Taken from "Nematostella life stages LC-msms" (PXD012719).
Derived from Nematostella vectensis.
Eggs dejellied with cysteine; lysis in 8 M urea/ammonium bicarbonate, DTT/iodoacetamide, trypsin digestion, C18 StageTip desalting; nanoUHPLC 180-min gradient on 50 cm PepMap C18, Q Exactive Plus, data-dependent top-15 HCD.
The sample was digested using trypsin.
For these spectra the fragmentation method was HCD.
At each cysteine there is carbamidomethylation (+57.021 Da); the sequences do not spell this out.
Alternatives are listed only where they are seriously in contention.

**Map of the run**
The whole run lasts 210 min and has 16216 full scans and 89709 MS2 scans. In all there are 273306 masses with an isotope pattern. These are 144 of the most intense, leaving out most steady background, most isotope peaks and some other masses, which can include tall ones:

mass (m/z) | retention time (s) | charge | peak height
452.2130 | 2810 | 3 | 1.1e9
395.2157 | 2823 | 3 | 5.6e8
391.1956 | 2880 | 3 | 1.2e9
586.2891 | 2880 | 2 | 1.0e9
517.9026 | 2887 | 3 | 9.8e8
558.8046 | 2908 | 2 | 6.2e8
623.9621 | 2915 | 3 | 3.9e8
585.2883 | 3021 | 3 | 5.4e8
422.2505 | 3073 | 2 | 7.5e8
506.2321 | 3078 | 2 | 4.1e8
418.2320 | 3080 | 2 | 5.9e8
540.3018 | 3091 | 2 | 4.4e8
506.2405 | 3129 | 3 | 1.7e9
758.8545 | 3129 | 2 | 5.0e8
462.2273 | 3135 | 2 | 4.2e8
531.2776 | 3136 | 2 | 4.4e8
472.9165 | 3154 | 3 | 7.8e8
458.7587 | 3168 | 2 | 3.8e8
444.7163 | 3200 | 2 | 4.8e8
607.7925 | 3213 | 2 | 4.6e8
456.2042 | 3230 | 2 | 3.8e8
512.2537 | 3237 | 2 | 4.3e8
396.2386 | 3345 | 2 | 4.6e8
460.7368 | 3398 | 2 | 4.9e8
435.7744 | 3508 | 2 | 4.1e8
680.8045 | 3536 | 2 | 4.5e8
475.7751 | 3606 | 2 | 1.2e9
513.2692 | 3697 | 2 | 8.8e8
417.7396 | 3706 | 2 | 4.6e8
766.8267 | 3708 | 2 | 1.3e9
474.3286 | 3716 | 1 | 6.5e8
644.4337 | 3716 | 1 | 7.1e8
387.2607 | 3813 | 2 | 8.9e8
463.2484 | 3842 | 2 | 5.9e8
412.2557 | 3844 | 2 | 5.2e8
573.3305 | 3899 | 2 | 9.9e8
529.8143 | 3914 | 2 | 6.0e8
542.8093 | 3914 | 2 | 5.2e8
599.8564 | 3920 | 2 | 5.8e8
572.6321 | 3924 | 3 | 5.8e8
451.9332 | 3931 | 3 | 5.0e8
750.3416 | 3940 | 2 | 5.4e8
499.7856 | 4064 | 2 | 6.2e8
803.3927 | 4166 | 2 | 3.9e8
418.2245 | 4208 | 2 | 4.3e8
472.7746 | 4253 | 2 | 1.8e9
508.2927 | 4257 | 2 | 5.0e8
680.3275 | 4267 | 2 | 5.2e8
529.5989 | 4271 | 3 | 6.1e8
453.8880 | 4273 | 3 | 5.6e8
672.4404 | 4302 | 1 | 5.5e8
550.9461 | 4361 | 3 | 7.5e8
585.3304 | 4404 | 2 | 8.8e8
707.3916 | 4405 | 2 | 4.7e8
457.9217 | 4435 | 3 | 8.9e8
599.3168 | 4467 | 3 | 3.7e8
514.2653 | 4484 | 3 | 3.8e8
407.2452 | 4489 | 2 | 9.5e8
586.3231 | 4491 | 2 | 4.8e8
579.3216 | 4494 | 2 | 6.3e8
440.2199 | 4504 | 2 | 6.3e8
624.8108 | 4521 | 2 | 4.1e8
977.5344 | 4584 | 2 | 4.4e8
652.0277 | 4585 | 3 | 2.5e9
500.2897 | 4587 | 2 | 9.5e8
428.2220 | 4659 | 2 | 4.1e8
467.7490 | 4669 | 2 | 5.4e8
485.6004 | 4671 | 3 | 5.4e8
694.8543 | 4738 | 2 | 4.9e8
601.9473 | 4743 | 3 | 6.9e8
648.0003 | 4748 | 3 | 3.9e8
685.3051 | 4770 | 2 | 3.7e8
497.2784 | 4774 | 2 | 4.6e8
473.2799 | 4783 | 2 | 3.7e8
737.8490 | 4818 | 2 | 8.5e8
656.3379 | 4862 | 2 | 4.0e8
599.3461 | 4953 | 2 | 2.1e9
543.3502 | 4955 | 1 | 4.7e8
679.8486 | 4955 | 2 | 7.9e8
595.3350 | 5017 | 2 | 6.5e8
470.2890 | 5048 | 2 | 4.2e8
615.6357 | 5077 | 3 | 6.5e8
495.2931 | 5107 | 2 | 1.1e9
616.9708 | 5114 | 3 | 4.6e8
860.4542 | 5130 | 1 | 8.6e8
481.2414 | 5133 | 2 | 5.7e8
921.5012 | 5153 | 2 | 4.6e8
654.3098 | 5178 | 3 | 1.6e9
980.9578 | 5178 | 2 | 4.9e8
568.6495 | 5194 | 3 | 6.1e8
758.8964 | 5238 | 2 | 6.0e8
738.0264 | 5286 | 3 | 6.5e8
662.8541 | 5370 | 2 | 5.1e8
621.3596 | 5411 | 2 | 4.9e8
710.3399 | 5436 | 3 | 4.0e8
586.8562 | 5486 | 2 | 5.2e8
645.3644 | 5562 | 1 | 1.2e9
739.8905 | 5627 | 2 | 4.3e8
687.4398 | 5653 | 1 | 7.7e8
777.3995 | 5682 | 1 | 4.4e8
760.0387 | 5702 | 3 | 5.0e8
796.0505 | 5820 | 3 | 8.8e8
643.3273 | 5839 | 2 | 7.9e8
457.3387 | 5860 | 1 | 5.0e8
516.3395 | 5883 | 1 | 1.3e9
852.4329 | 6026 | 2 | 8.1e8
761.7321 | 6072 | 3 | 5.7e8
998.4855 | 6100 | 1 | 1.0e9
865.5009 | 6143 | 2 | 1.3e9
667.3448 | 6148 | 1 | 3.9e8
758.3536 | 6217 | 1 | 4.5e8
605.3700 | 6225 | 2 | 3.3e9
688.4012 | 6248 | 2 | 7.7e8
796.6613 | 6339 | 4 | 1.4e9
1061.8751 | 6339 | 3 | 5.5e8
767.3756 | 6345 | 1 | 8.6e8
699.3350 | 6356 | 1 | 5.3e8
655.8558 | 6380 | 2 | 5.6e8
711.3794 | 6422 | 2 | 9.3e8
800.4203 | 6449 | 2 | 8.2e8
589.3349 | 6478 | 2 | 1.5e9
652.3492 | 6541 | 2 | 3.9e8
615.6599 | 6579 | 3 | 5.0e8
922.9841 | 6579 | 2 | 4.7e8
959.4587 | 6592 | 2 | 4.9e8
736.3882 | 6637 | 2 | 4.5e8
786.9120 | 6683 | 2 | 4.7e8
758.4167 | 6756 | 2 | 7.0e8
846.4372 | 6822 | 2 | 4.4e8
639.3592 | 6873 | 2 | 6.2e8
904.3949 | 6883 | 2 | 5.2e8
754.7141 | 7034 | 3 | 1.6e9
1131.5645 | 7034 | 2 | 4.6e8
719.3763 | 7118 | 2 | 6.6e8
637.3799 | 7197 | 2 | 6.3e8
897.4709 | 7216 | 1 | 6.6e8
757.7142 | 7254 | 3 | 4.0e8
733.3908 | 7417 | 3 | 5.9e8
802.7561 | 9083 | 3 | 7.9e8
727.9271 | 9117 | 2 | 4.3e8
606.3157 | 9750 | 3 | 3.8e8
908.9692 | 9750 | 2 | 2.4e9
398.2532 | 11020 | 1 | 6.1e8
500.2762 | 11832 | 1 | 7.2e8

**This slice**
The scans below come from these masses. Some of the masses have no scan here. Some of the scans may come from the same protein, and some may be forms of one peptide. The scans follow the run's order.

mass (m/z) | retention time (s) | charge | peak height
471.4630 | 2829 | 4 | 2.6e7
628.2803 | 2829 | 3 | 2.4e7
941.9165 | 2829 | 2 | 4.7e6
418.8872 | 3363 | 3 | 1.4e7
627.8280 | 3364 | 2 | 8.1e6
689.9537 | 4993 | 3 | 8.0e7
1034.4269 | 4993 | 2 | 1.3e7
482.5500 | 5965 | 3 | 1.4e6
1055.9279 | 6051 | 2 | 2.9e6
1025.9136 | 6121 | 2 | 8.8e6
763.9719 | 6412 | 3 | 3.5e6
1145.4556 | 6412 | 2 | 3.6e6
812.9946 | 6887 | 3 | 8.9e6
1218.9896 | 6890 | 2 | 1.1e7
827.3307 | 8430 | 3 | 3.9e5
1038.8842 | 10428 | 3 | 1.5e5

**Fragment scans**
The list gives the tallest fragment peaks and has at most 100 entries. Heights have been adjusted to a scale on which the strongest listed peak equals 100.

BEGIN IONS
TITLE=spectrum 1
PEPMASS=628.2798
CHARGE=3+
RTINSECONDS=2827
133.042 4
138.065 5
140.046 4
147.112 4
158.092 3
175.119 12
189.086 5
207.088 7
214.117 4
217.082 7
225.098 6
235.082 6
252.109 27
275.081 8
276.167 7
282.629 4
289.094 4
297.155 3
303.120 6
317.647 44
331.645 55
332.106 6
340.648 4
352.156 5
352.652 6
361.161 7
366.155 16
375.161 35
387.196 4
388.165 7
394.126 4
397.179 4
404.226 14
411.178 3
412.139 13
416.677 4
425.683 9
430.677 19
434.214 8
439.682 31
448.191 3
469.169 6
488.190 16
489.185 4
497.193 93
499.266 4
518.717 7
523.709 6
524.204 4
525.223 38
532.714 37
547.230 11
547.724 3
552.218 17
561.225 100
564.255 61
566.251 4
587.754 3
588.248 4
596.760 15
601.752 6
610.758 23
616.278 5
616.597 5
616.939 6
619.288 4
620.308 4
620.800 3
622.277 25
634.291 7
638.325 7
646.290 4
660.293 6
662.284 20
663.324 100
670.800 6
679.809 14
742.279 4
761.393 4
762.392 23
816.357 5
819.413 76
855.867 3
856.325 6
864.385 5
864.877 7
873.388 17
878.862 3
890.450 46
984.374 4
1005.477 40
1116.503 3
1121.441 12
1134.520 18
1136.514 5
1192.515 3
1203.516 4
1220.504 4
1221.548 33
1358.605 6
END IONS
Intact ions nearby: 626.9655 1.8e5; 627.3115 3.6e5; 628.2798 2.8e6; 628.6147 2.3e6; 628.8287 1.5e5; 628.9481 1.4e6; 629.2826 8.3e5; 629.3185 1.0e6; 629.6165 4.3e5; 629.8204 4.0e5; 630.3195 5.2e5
Proposed peptide: HNCIHSEDAGVVCQTR
How sure: confident
Source protein: a variant or close relative of SRCR domain-containing protein (NEMVEDRAFT_v1g152446, A7TAJ1)
Peak assignments: immonium C(cam) 133.04 | y1-NH3 158.09 | y1 175.12 | int(SE-CO) 189.09 | int(HS-H2O) 207.09 | int(SE) 217.08 | int(HS) 225.10 | b2-NH3 235.08 | b2 252.11 | int(NC) 275.08 | y2 276.17 | y4^2+ 282.63 | int(CQ) 289.09 | b5^2+ 331.65 | int(SED) 332.11 | b6-H2O^2+ 366.16 | b6^2+ 375.16 | y3-NH3 387.20 | int(NCI) 388.17 | b3-H2O 394.13 | y3 404.23 | int(CIH) 411.18 | b3 412.14 | b7-H2O^2+ 430.68 | b7^2+ 439.68 | int(HSED) 469.17 | b8-H2O^2+ 488.19 | b8^2+ 497.19 | b9-H2O^2+ 523.71 | b9-NH3^2+ 524.20 | b4 525.22 | b9^2+ 532.71 | y4-NH3 547.23 | b10-H2O^2+ 552.22 | b10^2+ 561.23 | y4 564.26 | b11-H2O^2+ 601.75 | b11^2+ 610.76 | precursor-H2O^3+ 622.28 | a5 634.29 | b12^2+ 660.29 | b5 662.28 | y5 663.32 | y12-H2O^2+ 670.80 | y12^2+ 679.81 | y6 762.39 | y7 819.41 | y15-H2O^2+ 864.39 | y15-NH3^2+ 864.88 | y15^2+ 873.39 | y8 890.45 | y9 1005.48 | y10-H2O 1116.50 | b10 1121.44 | y10 1134.52 | a11 1192.52 | b11 1220.50 | y11 1221.55 | y12 1358.61

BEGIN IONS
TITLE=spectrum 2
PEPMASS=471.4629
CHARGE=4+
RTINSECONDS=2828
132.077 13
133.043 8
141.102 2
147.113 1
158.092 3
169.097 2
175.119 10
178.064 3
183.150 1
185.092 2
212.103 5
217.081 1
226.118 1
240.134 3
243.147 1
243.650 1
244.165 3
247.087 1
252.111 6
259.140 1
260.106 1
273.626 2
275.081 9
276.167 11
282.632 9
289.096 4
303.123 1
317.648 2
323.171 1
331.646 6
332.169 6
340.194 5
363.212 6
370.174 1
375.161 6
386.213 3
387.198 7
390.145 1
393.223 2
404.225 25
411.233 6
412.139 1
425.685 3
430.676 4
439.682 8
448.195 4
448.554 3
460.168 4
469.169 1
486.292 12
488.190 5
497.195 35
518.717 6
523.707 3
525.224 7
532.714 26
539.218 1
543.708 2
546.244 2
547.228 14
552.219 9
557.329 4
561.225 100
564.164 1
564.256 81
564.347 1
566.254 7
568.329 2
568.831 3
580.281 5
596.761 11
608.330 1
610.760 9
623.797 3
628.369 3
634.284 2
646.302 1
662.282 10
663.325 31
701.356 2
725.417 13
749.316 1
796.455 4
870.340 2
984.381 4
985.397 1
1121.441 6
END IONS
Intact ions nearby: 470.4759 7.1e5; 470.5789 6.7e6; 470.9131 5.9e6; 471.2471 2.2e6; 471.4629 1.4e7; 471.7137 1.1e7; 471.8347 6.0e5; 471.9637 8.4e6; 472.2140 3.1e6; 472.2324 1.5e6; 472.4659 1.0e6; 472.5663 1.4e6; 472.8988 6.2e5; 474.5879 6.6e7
Same neutral mass as scan 1, at another charge and at about the same time. Shared peaks include scan 1's b10^2+, b11^2+, y1, y2, y3, y4, y4^2+ and y5.
Proposed peptide: HNCIHSEDAGVVCQTR
How sure: confident
Source protein: a variant or close relative of SRCR domain-containing protein (NEMVEDRAFT_v1g152446, A7TAJ1)
Peak assignments: immonium C(cam) 133.04 | y1-NH3 158.09 | y1 175.12 | int(SE) 217.08 | int(NC-CO) 247.09 | b2 252.11 | y2-NH3 259.14 | int(VC) 260.11 | y4-H2O^2+ 273.63 | int(NC) 275.08 | y2 276.17 | y4^2+ 282.63 | int(CQ) 289.10 | b5^2+ 331.65 | y5^2+ 332.17 | b6^2+ 375.16 | y3-H2O 386.21 | y3-NH3 387.20 | int(CQT) 390.15 | y3 404.23 | b3 412.14 | b7-H2O^2+ 430.68 | b7^2+ 439.68 | int(HSED) 469.17 | b8-H2O^2+ 488.19 | b8^2+ 497.20 | b9-H2O^2+ 523.71 | b4 525.22 | b9^2+ 532.71 | y4-H2O 546.24 | y4-NH3 547.23 | b10-H2O^2+ 552.22 | b10^2+ 561.23 | y4 564.26 | b11^2+ 610.76 | a5 634.28 | y5-NH3 646.30 | b5 662.28 | y5 663.33 | b6 749.32 | b10 1121.44

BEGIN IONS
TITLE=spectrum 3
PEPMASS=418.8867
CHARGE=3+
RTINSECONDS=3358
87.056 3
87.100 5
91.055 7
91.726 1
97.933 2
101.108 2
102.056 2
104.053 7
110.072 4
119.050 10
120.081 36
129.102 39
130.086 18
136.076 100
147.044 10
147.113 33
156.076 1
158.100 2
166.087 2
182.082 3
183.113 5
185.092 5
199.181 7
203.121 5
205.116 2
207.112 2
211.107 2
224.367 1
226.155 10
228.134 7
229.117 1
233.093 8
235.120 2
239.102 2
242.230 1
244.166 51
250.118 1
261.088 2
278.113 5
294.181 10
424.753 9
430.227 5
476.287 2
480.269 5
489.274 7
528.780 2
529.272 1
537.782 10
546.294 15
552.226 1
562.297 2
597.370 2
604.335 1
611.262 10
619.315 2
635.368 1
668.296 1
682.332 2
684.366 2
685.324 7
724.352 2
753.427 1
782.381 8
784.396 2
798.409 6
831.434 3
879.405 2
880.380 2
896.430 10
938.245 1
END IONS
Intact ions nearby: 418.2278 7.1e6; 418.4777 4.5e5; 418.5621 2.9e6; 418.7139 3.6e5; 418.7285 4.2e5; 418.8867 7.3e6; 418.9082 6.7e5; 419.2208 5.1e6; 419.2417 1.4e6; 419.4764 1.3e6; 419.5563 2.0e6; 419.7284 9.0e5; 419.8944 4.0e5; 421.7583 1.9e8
Proposed peptide: YNEGRVEIFK
How sure: probable
Source protein: SRCR domain-containing protein (NEMVEDRAFT_v1g152446, A7TAJ1)
Peak assignments: immonium N 87.06 | immonium K 101.11 | immonium E 102.06 | immonium F 120.08 | y1-H2O 129.10 | y1-NH3 130.09 | immonium Y 136.08 | y1 147.11 | int(VE-H2O) 211.11 | int(VE) 229.12 | a2 250.12 | b2-NH3 261.09 | b2 278.11 | y2 294.18 | y7^2+ 424.75 | y8-H2O^2+ 480.27 | y8^2+ 489.27 | y9-NH3^2+ 537.78 | y9^2+ 546.29 | y5 635.37

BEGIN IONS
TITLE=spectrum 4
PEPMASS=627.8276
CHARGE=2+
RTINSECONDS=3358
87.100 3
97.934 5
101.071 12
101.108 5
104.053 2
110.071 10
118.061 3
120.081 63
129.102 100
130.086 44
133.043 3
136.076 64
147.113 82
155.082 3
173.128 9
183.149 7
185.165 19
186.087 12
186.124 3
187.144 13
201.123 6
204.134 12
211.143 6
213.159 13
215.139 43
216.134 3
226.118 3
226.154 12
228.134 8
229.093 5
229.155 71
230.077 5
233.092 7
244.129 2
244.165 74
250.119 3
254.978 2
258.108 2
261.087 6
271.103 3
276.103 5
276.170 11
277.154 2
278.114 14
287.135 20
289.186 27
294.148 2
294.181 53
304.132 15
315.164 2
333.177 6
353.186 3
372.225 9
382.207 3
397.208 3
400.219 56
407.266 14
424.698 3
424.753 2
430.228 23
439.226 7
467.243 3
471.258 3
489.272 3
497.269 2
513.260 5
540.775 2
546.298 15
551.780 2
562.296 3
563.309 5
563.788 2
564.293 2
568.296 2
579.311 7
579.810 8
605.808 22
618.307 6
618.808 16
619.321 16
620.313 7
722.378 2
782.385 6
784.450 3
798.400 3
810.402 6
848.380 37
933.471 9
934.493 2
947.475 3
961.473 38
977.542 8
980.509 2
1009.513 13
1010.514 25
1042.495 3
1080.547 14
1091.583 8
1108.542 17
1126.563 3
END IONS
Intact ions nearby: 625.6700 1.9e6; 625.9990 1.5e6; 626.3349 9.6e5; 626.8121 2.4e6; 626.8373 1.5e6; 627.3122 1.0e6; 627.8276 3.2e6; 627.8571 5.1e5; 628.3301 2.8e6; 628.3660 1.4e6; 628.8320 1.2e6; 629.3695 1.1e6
Same neutral mass as scan 3, in a different charge state and at about the same time. Recurring here: scan 3's b2, y1, y2, y7^2+, y8^2+ and y9^2+.
Proposed peptide: YNEGRVEIFK
How sure: likely
Source protein: SRCR domain-containing protein (NEMVEDRAFT_v1g152446, A7TAJ1), if the peptide is right
Peak assignments: immonium K 101.11 | immonium F 120.08 | y1-H2O 129.10 | y1-NH3 130.09 | immonium Y 136.08 | y1 147.11 | a2 250.12 | b2-NH3 261.09 | y2-H2O 276.17 | y2-NH3 277.15 | b2 278.11 | y2 294.18 | y3 407.27 | b7^2+ 424.70 | y7^2+ 424.75 | y8^2+ 489.27 | y9^2+ 546.30 | b8 961.47 | y8 977.54 | a9 1080.55 | y9 1091.58 | b9 1108.54

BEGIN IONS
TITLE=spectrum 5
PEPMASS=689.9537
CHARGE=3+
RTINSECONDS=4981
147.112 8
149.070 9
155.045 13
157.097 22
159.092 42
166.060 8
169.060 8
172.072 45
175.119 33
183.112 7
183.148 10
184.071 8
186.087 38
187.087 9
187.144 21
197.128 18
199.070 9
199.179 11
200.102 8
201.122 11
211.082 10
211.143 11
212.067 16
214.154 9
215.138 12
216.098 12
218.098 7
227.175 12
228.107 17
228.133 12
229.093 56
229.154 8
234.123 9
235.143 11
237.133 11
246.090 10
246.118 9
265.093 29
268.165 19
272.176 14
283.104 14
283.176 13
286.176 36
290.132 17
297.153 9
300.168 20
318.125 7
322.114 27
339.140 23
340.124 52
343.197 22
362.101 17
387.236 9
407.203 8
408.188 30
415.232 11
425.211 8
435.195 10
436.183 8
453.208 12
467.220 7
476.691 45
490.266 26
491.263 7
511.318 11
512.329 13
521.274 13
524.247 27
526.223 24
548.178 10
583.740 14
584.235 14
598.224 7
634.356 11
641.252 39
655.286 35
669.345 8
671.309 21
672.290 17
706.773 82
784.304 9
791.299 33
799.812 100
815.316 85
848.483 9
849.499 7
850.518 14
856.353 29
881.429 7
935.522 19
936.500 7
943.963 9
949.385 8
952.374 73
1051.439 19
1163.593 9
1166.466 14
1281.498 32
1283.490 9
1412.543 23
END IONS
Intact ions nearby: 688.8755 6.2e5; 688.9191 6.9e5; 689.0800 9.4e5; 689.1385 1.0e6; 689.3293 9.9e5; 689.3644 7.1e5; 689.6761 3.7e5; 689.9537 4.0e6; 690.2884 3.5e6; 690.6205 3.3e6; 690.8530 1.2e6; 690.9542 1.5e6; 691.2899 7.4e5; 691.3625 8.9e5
Proposed peptide: GNGQIWMDDVHCMGYER
How sure: confident
Source protein: SRCR domain-containing protein (NEMVEDRAFT_v1g152446, A7TAJ1)
Peak assignments: b2-NH3 155.05 | immonium W 159.09 | b2 172.07 | y1 175.12 | int(GQ) 186.09 | b3-H2O 211.08 | b3-NH3 212.07 | b3 229.09 | int(VH) 237.13 | int(IW-CO) 272.18 | int(WM-CO) 290.13 | int(IW) 300.17 | int(WM) 318.13 | b4-H2O 339.14 | b4-NH3 340.12 | int(MDD) 362.10 | b5-NH3 453.21 | y3 467.22 | y7^2+ 476.69 | y4 524.25 | y8^2+ 526.22 | int(WMDD) 548.18 | y9^2+ 583.74 | y10^2+ 641.25 | y5 655.29 | y11^2+ 706.77 | y12-NH3^2+ 791.30 | y12^2+ 799.81 | y6 815.32 | y13^2+ 856.35 | y7 952.37 | y8 1051.44 | y9 1166.47 | y10 1281.50 | y11 1412.54

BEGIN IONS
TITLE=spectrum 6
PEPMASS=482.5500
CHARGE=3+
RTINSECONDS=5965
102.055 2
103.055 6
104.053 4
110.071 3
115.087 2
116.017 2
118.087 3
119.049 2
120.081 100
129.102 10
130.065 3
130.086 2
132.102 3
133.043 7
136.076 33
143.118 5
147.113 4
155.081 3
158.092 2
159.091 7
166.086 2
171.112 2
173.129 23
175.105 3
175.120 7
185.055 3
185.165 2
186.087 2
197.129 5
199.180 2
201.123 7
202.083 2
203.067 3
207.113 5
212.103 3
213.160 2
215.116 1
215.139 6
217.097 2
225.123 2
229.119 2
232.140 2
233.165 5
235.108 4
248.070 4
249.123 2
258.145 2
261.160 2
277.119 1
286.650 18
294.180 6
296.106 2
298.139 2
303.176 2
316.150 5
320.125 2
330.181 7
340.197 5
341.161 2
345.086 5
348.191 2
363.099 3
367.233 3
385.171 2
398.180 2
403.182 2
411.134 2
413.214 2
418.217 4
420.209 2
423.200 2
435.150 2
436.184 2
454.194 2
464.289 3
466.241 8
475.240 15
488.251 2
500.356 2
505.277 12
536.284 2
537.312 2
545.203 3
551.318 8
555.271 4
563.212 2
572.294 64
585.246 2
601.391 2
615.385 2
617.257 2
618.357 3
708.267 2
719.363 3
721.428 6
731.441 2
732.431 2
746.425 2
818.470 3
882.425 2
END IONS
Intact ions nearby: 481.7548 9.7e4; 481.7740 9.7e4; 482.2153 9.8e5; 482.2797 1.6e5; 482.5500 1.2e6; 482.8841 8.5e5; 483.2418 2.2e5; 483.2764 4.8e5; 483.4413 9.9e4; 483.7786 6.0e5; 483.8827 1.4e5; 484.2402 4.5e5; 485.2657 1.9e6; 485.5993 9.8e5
Proposed peptide: SLDSCYFPGWGR isolated at M+1
How sure: confident
Source protein: SRCR domain-containing protein (NEMVEDRAFT_v1g152446, A7TAJ1)
Peak assignments: immonium F 120.08 | immonium C(cam) 133.04 | immonium Y 136.08 | int(PG) 155.08 | y1-NH3 158.09 | immonium W 159.09 | a2 173.13 | y1 175.12 | int(DS-H2O) 185.06 | b2 201.12 | int(DS) 203.07 | y2-NH3 215.12 | int(LD) 229.12 | y2 232.14 | int(SC) 248.07 | y5^2+ 286.65 | b3-H2O 298.14 | b3 316.15 | int(PGW) 341.16 | int(DSC-H2O) 345.09 | int(DSC) 363.10 | b4-H2O 385.17 | int(PGWG) 398.18 | b4 403.18 | int(SCY) 411.13 | y3 418.22 | y4 475.24 | b5-H2O 545.20 | y5-NH3 555.27 | b5 563.21 | y5 572.29 | b6-H2O 708.27 | y6 719.36 | y7 882.43

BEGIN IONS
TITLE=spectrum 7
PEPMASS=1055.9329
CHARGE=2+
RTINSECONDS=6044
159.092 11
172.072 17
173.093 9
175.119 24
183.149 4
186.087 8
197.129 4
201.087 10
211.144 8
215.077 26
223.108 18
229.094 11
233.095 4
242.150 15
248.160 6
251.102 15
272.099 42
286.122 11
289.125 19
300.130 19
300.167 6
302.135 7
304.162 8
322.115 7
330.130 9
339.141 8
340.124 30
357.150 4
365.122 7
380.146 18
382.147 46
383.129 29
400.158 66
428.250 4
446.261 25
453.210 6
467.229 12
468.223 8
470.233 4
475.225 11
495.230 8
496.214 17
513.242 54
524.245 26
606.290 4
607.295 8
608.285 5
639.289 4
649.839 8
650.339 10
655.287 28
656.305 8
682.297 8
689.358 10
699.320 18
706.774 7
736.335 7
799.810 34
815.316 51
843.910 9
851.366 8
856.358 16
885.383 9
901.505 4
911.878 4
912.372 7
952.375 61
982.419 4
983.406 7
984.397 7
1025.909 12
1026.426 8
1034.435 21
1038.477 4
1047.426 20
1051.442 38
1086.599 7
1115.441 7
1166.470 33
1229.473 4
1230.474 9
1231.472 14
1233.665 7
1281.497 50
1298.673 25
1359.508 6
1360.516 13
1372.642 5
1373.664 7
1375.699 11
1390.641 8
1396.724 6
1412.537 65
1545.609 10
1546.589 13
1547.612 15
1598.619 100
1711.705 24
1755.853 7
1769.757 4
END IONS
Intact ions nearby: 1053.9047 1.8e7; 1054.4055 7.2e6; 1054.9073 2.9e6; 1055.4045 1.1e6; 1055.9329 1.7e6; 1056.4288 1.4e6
Against scan 5, this peptide measures about 43.01 Da heavier. The peaks in common include that scan's y7, y8, y9, y10, y11, y11^2+, y12^2+ and y13^2+. Shifted by that mass: scan 5's b2 to 215.08, b3 to 272.10.
Proposed peptide: [Carbamyl]-GNGQIWMDDVHCMGYER
How sure: likely
Source protein: SRCR domain-containing protein (NEMVEDRAFT_v1g152446, A7TAJ1), if the peptide is right
Peak assignments: immonium W 159.09 | int(NG) 172.07 | y1 175.12 | int(GQ) 186.09 | b2 215.08 | int(QI) 242.15 | b3 272.10 | int(NGQ) 300.13 | y2 304.16 | int(DDV) 330.13 | b4-H2O 382.15 | b4-NH3 383.13 | b4 400.16 | y3 467.23 | b5-H2O 495.23 | b5-NH3 496.21 | b5 513.24 | y4 524.25 | y5 655.29 | b6-NH3 682.30 | b6 699.32 | y11^2+ 706.77 | y12^2+ 799.81 | y6 815.32 | y13^2+ 856.36 | y14-NH3^2+ 911.88 | y14-NH3^2+ iso1 912.37 | y7 952.38 | precursor-NH3^2+ 1047.43 | y8 1051.44 | y9 1166.47 | y10 1281.50 | y11 1412.54 | y12 1598.62 | y13 1711.71

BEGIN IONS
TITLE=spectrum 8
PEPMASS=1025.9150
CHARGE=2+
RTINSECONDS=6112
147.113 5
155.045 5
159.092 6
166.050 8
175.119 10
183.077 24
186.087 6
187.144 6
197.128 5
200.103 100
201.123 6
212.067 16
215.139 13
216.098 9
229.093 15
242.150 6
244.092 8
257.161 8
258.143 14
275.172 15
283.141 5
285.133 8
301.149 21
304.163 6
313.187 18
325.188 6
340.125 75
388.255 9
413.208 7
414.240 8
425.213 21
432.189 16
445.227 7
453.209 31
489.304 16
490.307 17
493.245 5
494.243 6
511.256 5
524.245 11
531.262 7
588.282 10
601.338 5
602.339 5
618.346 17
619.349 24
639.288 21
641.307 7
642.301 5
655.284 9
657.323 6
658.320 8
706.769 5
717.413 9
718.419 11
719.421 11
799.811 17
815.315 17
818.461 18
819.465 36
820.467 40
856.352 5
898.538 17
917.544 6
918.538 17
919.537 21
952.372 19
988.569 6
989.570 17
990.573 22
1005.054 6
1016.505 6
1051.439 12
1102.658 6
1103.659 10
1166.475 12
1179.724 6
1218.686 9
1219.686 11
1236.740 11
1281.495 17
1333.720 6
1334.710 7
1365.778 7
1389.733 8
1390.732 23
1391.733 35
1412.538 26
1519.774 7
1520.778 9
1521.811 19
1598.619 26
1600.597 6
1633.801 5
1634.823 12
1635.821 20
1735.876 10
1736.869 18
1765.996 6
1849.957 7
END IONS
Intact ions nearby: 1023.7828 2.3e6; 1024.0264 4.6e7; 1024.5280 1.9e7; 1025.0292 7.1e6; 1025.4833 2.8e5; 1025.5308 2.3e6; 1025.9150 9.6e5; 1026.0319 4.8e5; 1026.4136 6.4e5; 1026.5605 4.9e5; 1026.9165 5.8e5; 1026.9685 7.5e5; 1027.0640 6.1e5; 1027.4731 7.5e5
Compared with scan 5, this peptide measures about 17.02 Da lighter. Recurring here: scan 5's y7, y8, y9, y10, y11, y11^2+, y12^2+ and y13^2+. Shifted by that mass: that scan's b2 to 155.05, b3 to 212.07.
Proposed peptide: GN[Ammonia-loss]GQIWMDDVHCMGYER
How sure: possible
Runners-up: GNGQ[Ammonia-loss]IWMDDVHCMGYER - unlikely
Source protein: SRCR domain-containing protein (NEMVEDRAFT_v1g152446, A7TAJ1), if the peptide is right
Peak assignments under the best match: b2 155.05 | immonium W 159.09 | y1 175.12 | b3 212.07 | y2 304.16 | b4 340.13 | a5 425.21 | b5 453.21 | y4 524.25 | b6 639.29 | y5 655.28 | y11^2+ 706.77 | y12^2+ 799.81 | y6 815.32 | y13^2+ 856.35 | y7 952.37 | y8 1051.44 | y9 1166.48 | y10 1281.50 | y11 1412.54 | y12 1598.62

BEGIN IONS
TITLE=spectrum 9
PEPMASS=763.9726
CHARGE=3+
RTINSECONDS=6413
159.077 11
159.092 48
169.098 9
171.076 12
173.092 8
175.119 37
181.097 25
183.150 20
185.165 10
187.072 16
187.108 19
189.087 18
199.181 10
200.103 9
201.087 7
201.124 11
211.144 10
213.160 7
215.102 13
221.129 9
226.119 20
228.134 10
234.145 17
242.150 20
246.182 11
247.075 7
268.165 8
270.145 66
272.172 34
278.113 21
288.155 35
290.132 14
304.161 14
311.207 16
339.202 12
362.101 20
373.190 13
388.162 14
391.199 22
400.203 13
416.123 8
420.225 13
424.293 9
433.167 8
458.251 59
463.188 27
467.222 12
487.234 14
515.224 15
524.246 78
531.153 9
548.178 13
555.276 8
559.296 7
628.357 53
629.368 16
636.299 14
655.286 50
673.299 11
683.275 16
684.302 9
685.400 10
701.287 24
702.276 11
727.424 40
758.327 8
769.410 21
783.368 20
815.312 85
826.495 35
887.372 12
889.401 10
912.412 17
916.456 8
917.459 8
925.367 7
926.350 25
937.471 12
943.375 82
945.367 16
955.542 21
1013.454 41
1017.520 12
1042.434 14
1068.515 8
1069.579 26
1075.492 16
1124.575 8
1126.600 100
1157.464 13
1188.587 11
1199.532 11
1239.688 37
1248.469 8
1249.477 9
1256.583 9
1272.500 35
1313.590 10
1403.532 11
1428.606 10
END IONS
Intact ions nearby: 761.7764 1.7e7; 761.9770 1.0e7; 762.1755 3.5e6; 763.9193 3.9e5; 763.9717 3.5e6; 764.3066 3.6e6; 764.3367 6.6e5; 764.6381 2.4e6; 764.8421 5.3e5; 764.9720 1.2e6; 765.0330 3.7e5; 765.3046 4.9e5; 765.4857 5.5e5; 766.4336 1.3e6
Proposed peptide: GESCGPIWMDDVQCMGYER
How sure: confident
Source protein: SRCR domain-containing protein (NEMVEDRAFT_v1g152446, A7TAJ1)
Peak assignments: a2 159.08 | immonium W 159.09 | y1 175.12 | b2 187.07 | int(GPI) 268.17 | y2 304.16 | int(MDD) 362.10 | int(VQC) 388.16 | b4-H2O 416.12 | y7-H2O^2+ 463.19 | y3 467.22 | y4 524.25 | int(WMDD) 548.18 | y5 655.29 | a7 673.30 | b7-H2O 683.28 | b7 701.29 | y11^2+ 702.28 | y6 815.31 | b8 887.37 | y7-H2O 925.37 | y7-NH3 926.35 | y7 943.38 | y8 1042.43 | y9 1157.46 | b11 1248.47 | b11 iso1 1249.48 | y10 1272.50 | y11 1403.53

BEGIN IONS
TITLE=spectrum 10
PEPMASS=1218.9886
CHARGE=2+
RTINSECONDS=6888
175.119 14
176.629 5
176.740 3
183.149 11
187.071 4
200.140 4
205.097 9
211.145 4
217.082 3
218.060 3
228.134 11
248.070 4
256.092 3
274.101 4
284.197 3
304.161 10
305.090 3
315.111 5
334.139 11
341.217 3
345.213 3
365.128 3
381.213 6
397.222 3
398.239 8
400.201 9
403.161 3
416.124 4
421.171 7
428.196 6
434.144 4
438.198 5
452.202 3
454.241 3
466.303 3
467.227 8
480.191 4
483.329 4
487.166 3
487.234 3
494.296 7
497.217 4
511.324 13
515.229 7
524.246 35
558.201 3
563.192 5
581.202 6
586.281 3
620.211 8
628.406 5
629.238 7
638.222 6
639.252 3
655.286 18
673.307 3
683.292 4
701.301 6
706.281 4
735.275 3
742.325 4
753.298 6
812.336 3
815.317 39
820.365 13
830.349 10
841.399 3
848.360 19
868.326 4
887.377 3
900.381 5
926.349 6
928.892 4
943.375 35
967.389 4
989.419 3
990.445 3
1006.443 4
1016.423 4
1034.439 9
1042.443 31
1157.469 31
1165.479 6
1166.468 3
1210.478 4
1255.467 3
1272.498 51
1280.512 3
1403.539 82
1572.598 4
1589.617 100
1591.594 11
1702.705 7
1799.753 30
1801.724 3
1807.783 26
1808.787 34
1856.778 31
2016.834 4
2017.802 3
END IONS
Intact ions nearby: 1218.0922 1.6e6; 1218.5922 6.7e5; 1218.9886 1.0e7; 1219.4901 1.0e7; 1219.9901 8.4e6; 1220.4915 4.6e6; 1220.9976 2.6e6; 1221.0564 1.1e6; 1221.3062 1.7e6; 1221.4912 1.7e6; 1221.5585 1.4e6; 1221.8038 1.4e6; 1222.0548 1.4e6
Compared with scan 9, the neutral mass is about 147.07 Da heavier. The peaks in common include scan 9's y4, y5, y6, y7, y8, y9, y10 and y11. Shifted by that mass: scan 9's b2 to 334.14 (b3 here), b7 to 848.36 (b8 here), b8 to 1034.44 (b9 here).
Proposed peptide: FGESCGPIWMDDVQCMGYER
How sure: confident
Source protein: SRCR domain-containing protein (NEMVEDRAFT_v1g152446, A7TAJ1)
Peak assignments: y1 175.12 | int(PI-CO) 183.15 | int(GE) 187.07 | int(VQ-CO) 200.14 | b2 205.10 | int(PI) 211.15 | int(ES) 217.08 | int(CG) 218.06 | int(VQ) 228.13 | int(SC) 248.07 | int(GES-H2O) 256.09 | int(GES) 274.10 | y2 304.16 | int(SCG) 305.09 | int(CGP) 315.11 | b3 334.14 | int(PIW) 397.22 | b4-H2O 403.16 | b4 421.17 | int(CGPI) 428.20 | int(GPIW) 454.24 | y3 467.23 | y4 524.25 | b5-H2O 563.19 | b5 581.20 | b6-H2O 620.21 | b6 638.22 | y5 655.29 | b7 735.28 | y6 815.32 | a8 820.37 | b8-H2O 830.35 | b8 848.36 | y14^2+ 900.38 | y7-NH3 926.35 | y15^2+ 928.89 | y7 943.38 | a9 1006.44 | b9-H2O 1016.42 | b9 1034.44 | y8 1042.44 | y9 1157.47 | b10 1165.48 | precursor-NH3^2+ 1210.48 | y10-NH3 1255.47 | y10 1272.50 | b11 1280.51 | y11 1403.54 | y12-NH3 1572.60 | y12 1589.62 | y13 1702.71 | y14 1799.75 | y15 1856.78

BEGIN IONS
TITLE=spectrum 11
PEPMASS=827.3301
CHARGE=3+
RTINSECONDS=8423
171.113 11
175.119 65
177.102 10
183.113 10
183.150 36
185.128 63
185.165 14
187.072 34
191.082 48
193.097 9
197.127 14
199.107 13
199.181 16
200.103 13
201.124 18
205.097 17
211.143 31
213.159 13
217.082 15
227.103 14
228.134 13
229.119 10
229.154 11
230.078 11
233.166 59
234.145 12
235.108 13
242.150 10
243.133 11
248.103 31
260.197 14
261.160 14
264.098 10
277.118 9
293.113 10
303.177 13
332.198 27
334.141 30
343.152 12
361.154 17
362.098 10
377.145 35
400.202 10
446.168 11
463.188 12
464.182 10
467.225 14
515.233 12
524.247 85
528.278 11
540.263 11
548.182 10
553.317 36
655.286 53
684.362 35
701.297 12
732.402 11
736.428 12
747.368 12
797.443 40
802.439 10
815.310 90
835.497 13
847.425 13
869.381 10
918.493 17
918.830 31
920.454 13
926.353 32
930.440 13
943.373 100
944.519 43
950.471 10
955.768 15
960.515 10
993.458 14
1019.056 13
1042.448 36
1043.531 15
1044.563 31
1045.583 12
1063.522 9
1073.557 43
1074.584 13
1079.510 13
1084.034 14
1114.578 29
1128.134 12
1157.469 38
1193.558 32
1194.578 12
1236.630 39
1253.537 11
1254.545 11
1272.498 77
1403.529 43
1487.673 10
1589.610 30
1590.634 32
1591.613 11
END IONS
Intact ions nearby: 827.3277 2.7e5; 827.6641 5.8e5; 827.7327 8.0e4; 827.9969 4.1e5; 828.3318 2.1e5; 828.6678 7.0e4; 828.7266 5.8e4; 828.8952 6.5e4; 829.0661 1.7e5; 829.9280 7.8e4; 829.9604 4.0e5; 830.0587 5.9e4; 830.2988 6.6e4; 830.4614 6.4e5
Against scan 10, this peptide measures about 43.01 Da heavier. Recurring here: scan 10's y5, y6, y7, y8, y9, y10, y11 and y12. Shifted by that mass: scan 10's b2 to 248.10, b3 to 377.15, b4 to 464.18.
Proposed peptide: [Carbamyl]-FGESCGPIWMDDVQCMGYER
How sure: probable
Source protein: SRCR domain-containing protein (NEMVEDRAFT_v1g152446, A7TAJ1)
Peak assignments: y1 175.12 | b1 191.08 | b2 248.10 | b3 377.15 | b4-H2O 446.17 | y7-H2O^2+ 463.19 | b4 464.18 | y3 467.23 | y4 524.25 | int(WMDD) 548.18 | y5 655.29 | y6 815.31 | y7-NH3 926.35 | y7 943.37 | y8 1042.45 | y9 1157.47 | y10 1272.50 | y11 1403.53 | y12 1589.61

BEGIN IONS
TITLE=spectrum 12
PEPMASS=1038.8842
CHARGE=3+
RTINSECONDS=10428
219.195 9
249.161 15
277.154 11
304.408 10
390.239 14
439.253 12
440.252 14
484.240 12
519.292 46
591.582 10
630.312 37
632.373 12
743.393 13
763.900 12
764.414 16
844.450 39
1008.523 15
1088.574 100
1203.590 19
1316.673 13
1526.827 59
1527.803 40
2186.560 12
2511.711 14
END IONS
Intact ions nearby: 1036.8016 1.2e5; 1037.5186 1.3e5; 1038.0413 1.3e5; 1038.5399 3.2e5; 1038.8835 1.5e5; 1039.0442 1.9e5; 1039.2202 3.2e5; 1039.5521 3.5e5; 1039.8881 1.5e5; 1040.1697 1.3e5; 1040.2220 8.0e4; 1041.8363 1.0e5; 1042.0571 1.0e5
Proposed peptide: YLIVECTPSLLDAIPLLDPFPDLPQFK
How sure: probable
Source protein: Serine-protein kinase ATM (NEMVEDRAFT_v1g171012, A7SIS1)
Peak assignments: a2 249.16 | b2 277.15 | b3 390.24 | int(PLLD) 439.25 | y4 519.29 | y5 632.37 | y7 844.45 | y9 1088.57 | y10 1203.59 | y11 1316.67 | y13 1526.83

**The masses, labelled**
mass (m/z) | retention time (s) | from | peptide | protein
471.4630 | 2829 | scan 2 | HNCIHSEDAGVVCQTR | a variant or close relative of SRCR domain-containing protein (A7TAJ1)
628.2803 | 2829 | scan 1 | HNCIHSEDAGVVCQTR | a variant or close relative of SRCR domain-containing protein (A7TAJ1)
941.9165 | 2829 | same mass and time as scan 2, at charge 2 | HNCIHSEDAGVVCQTR | a variant or close relative of SRCR domain-containing protein (A7TAJ1)
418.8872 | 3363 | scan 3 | YNEGRVEIFK | SRCR domain-containing protein (A7TAJ1)
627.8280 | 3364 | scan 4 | YNEGRVEIFK (uncertain) | SRCR domain-containing protein (A7TAJ1), if the peptide is right
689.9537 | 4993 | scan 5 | GNGQIWMDDVHCMGYER | SRCR domain-containing protein (A7TAJ1)
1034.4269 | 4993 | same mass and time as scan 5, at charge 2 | GNGQIWMDDVHCMGYER | SRCR domain-containing protein (A7TAJ1)
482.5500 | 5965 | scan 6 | SLDSCYFPGWGR isolated at M+1 | SRCR domain-containing protein (A7TAJ1)
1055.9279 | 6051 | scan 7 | [Carbamyl]-GNGQIWMDDVHCMGYER (uncertain) | SRCR domain-containing protein (A7TAJ1), if the peptide is right
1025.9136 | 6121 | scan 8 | GN[Ammonia-loss]GQIWMDDVHCMGYER (uncertain) | SRCR domain-containing protein (A7TAJ1), if the peptide is right
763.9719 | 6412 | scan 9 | GESCGPIWMDDVQCMGYER | SRCR domain-containing protein (A7TAJ1)
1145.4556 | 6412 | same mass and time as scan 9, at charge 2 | GESCGPIWMDDVQCMGYER | SRCR domain-containing protein (A7TAJ1)
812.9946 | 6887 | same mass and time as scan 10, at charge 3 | FGESCGPIWMDDVQCMGYER | SRCR domain-containing protein (A7TAJ1)
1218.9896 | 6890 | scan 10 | FGESCGPIWMDDVQCMGYER | SRCR domain-containing protein (A7TAJ1)
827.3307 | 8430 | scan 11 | [Carbamyl]-FGESCGPIWMDDVQCMGYER | SRCR domain-containing protein (A7TAJ1)
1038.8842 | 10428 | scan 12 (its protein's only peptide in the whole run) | YLIVECTPSLLDAIPLLDPFPDLPQFK | Serine-protein kinase ATM (A7SIS1) (rests on one peptide)

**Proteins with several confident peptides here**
- Scans 1, 2, 3, 5, 6, 9, 10 and 11: 6 peptides of SRCR domain-containing protein (NEMVEDRAFT_v1g152446, A7TAJ1) or of its close relatives. Scans 4, 7 and 8 may belong here too.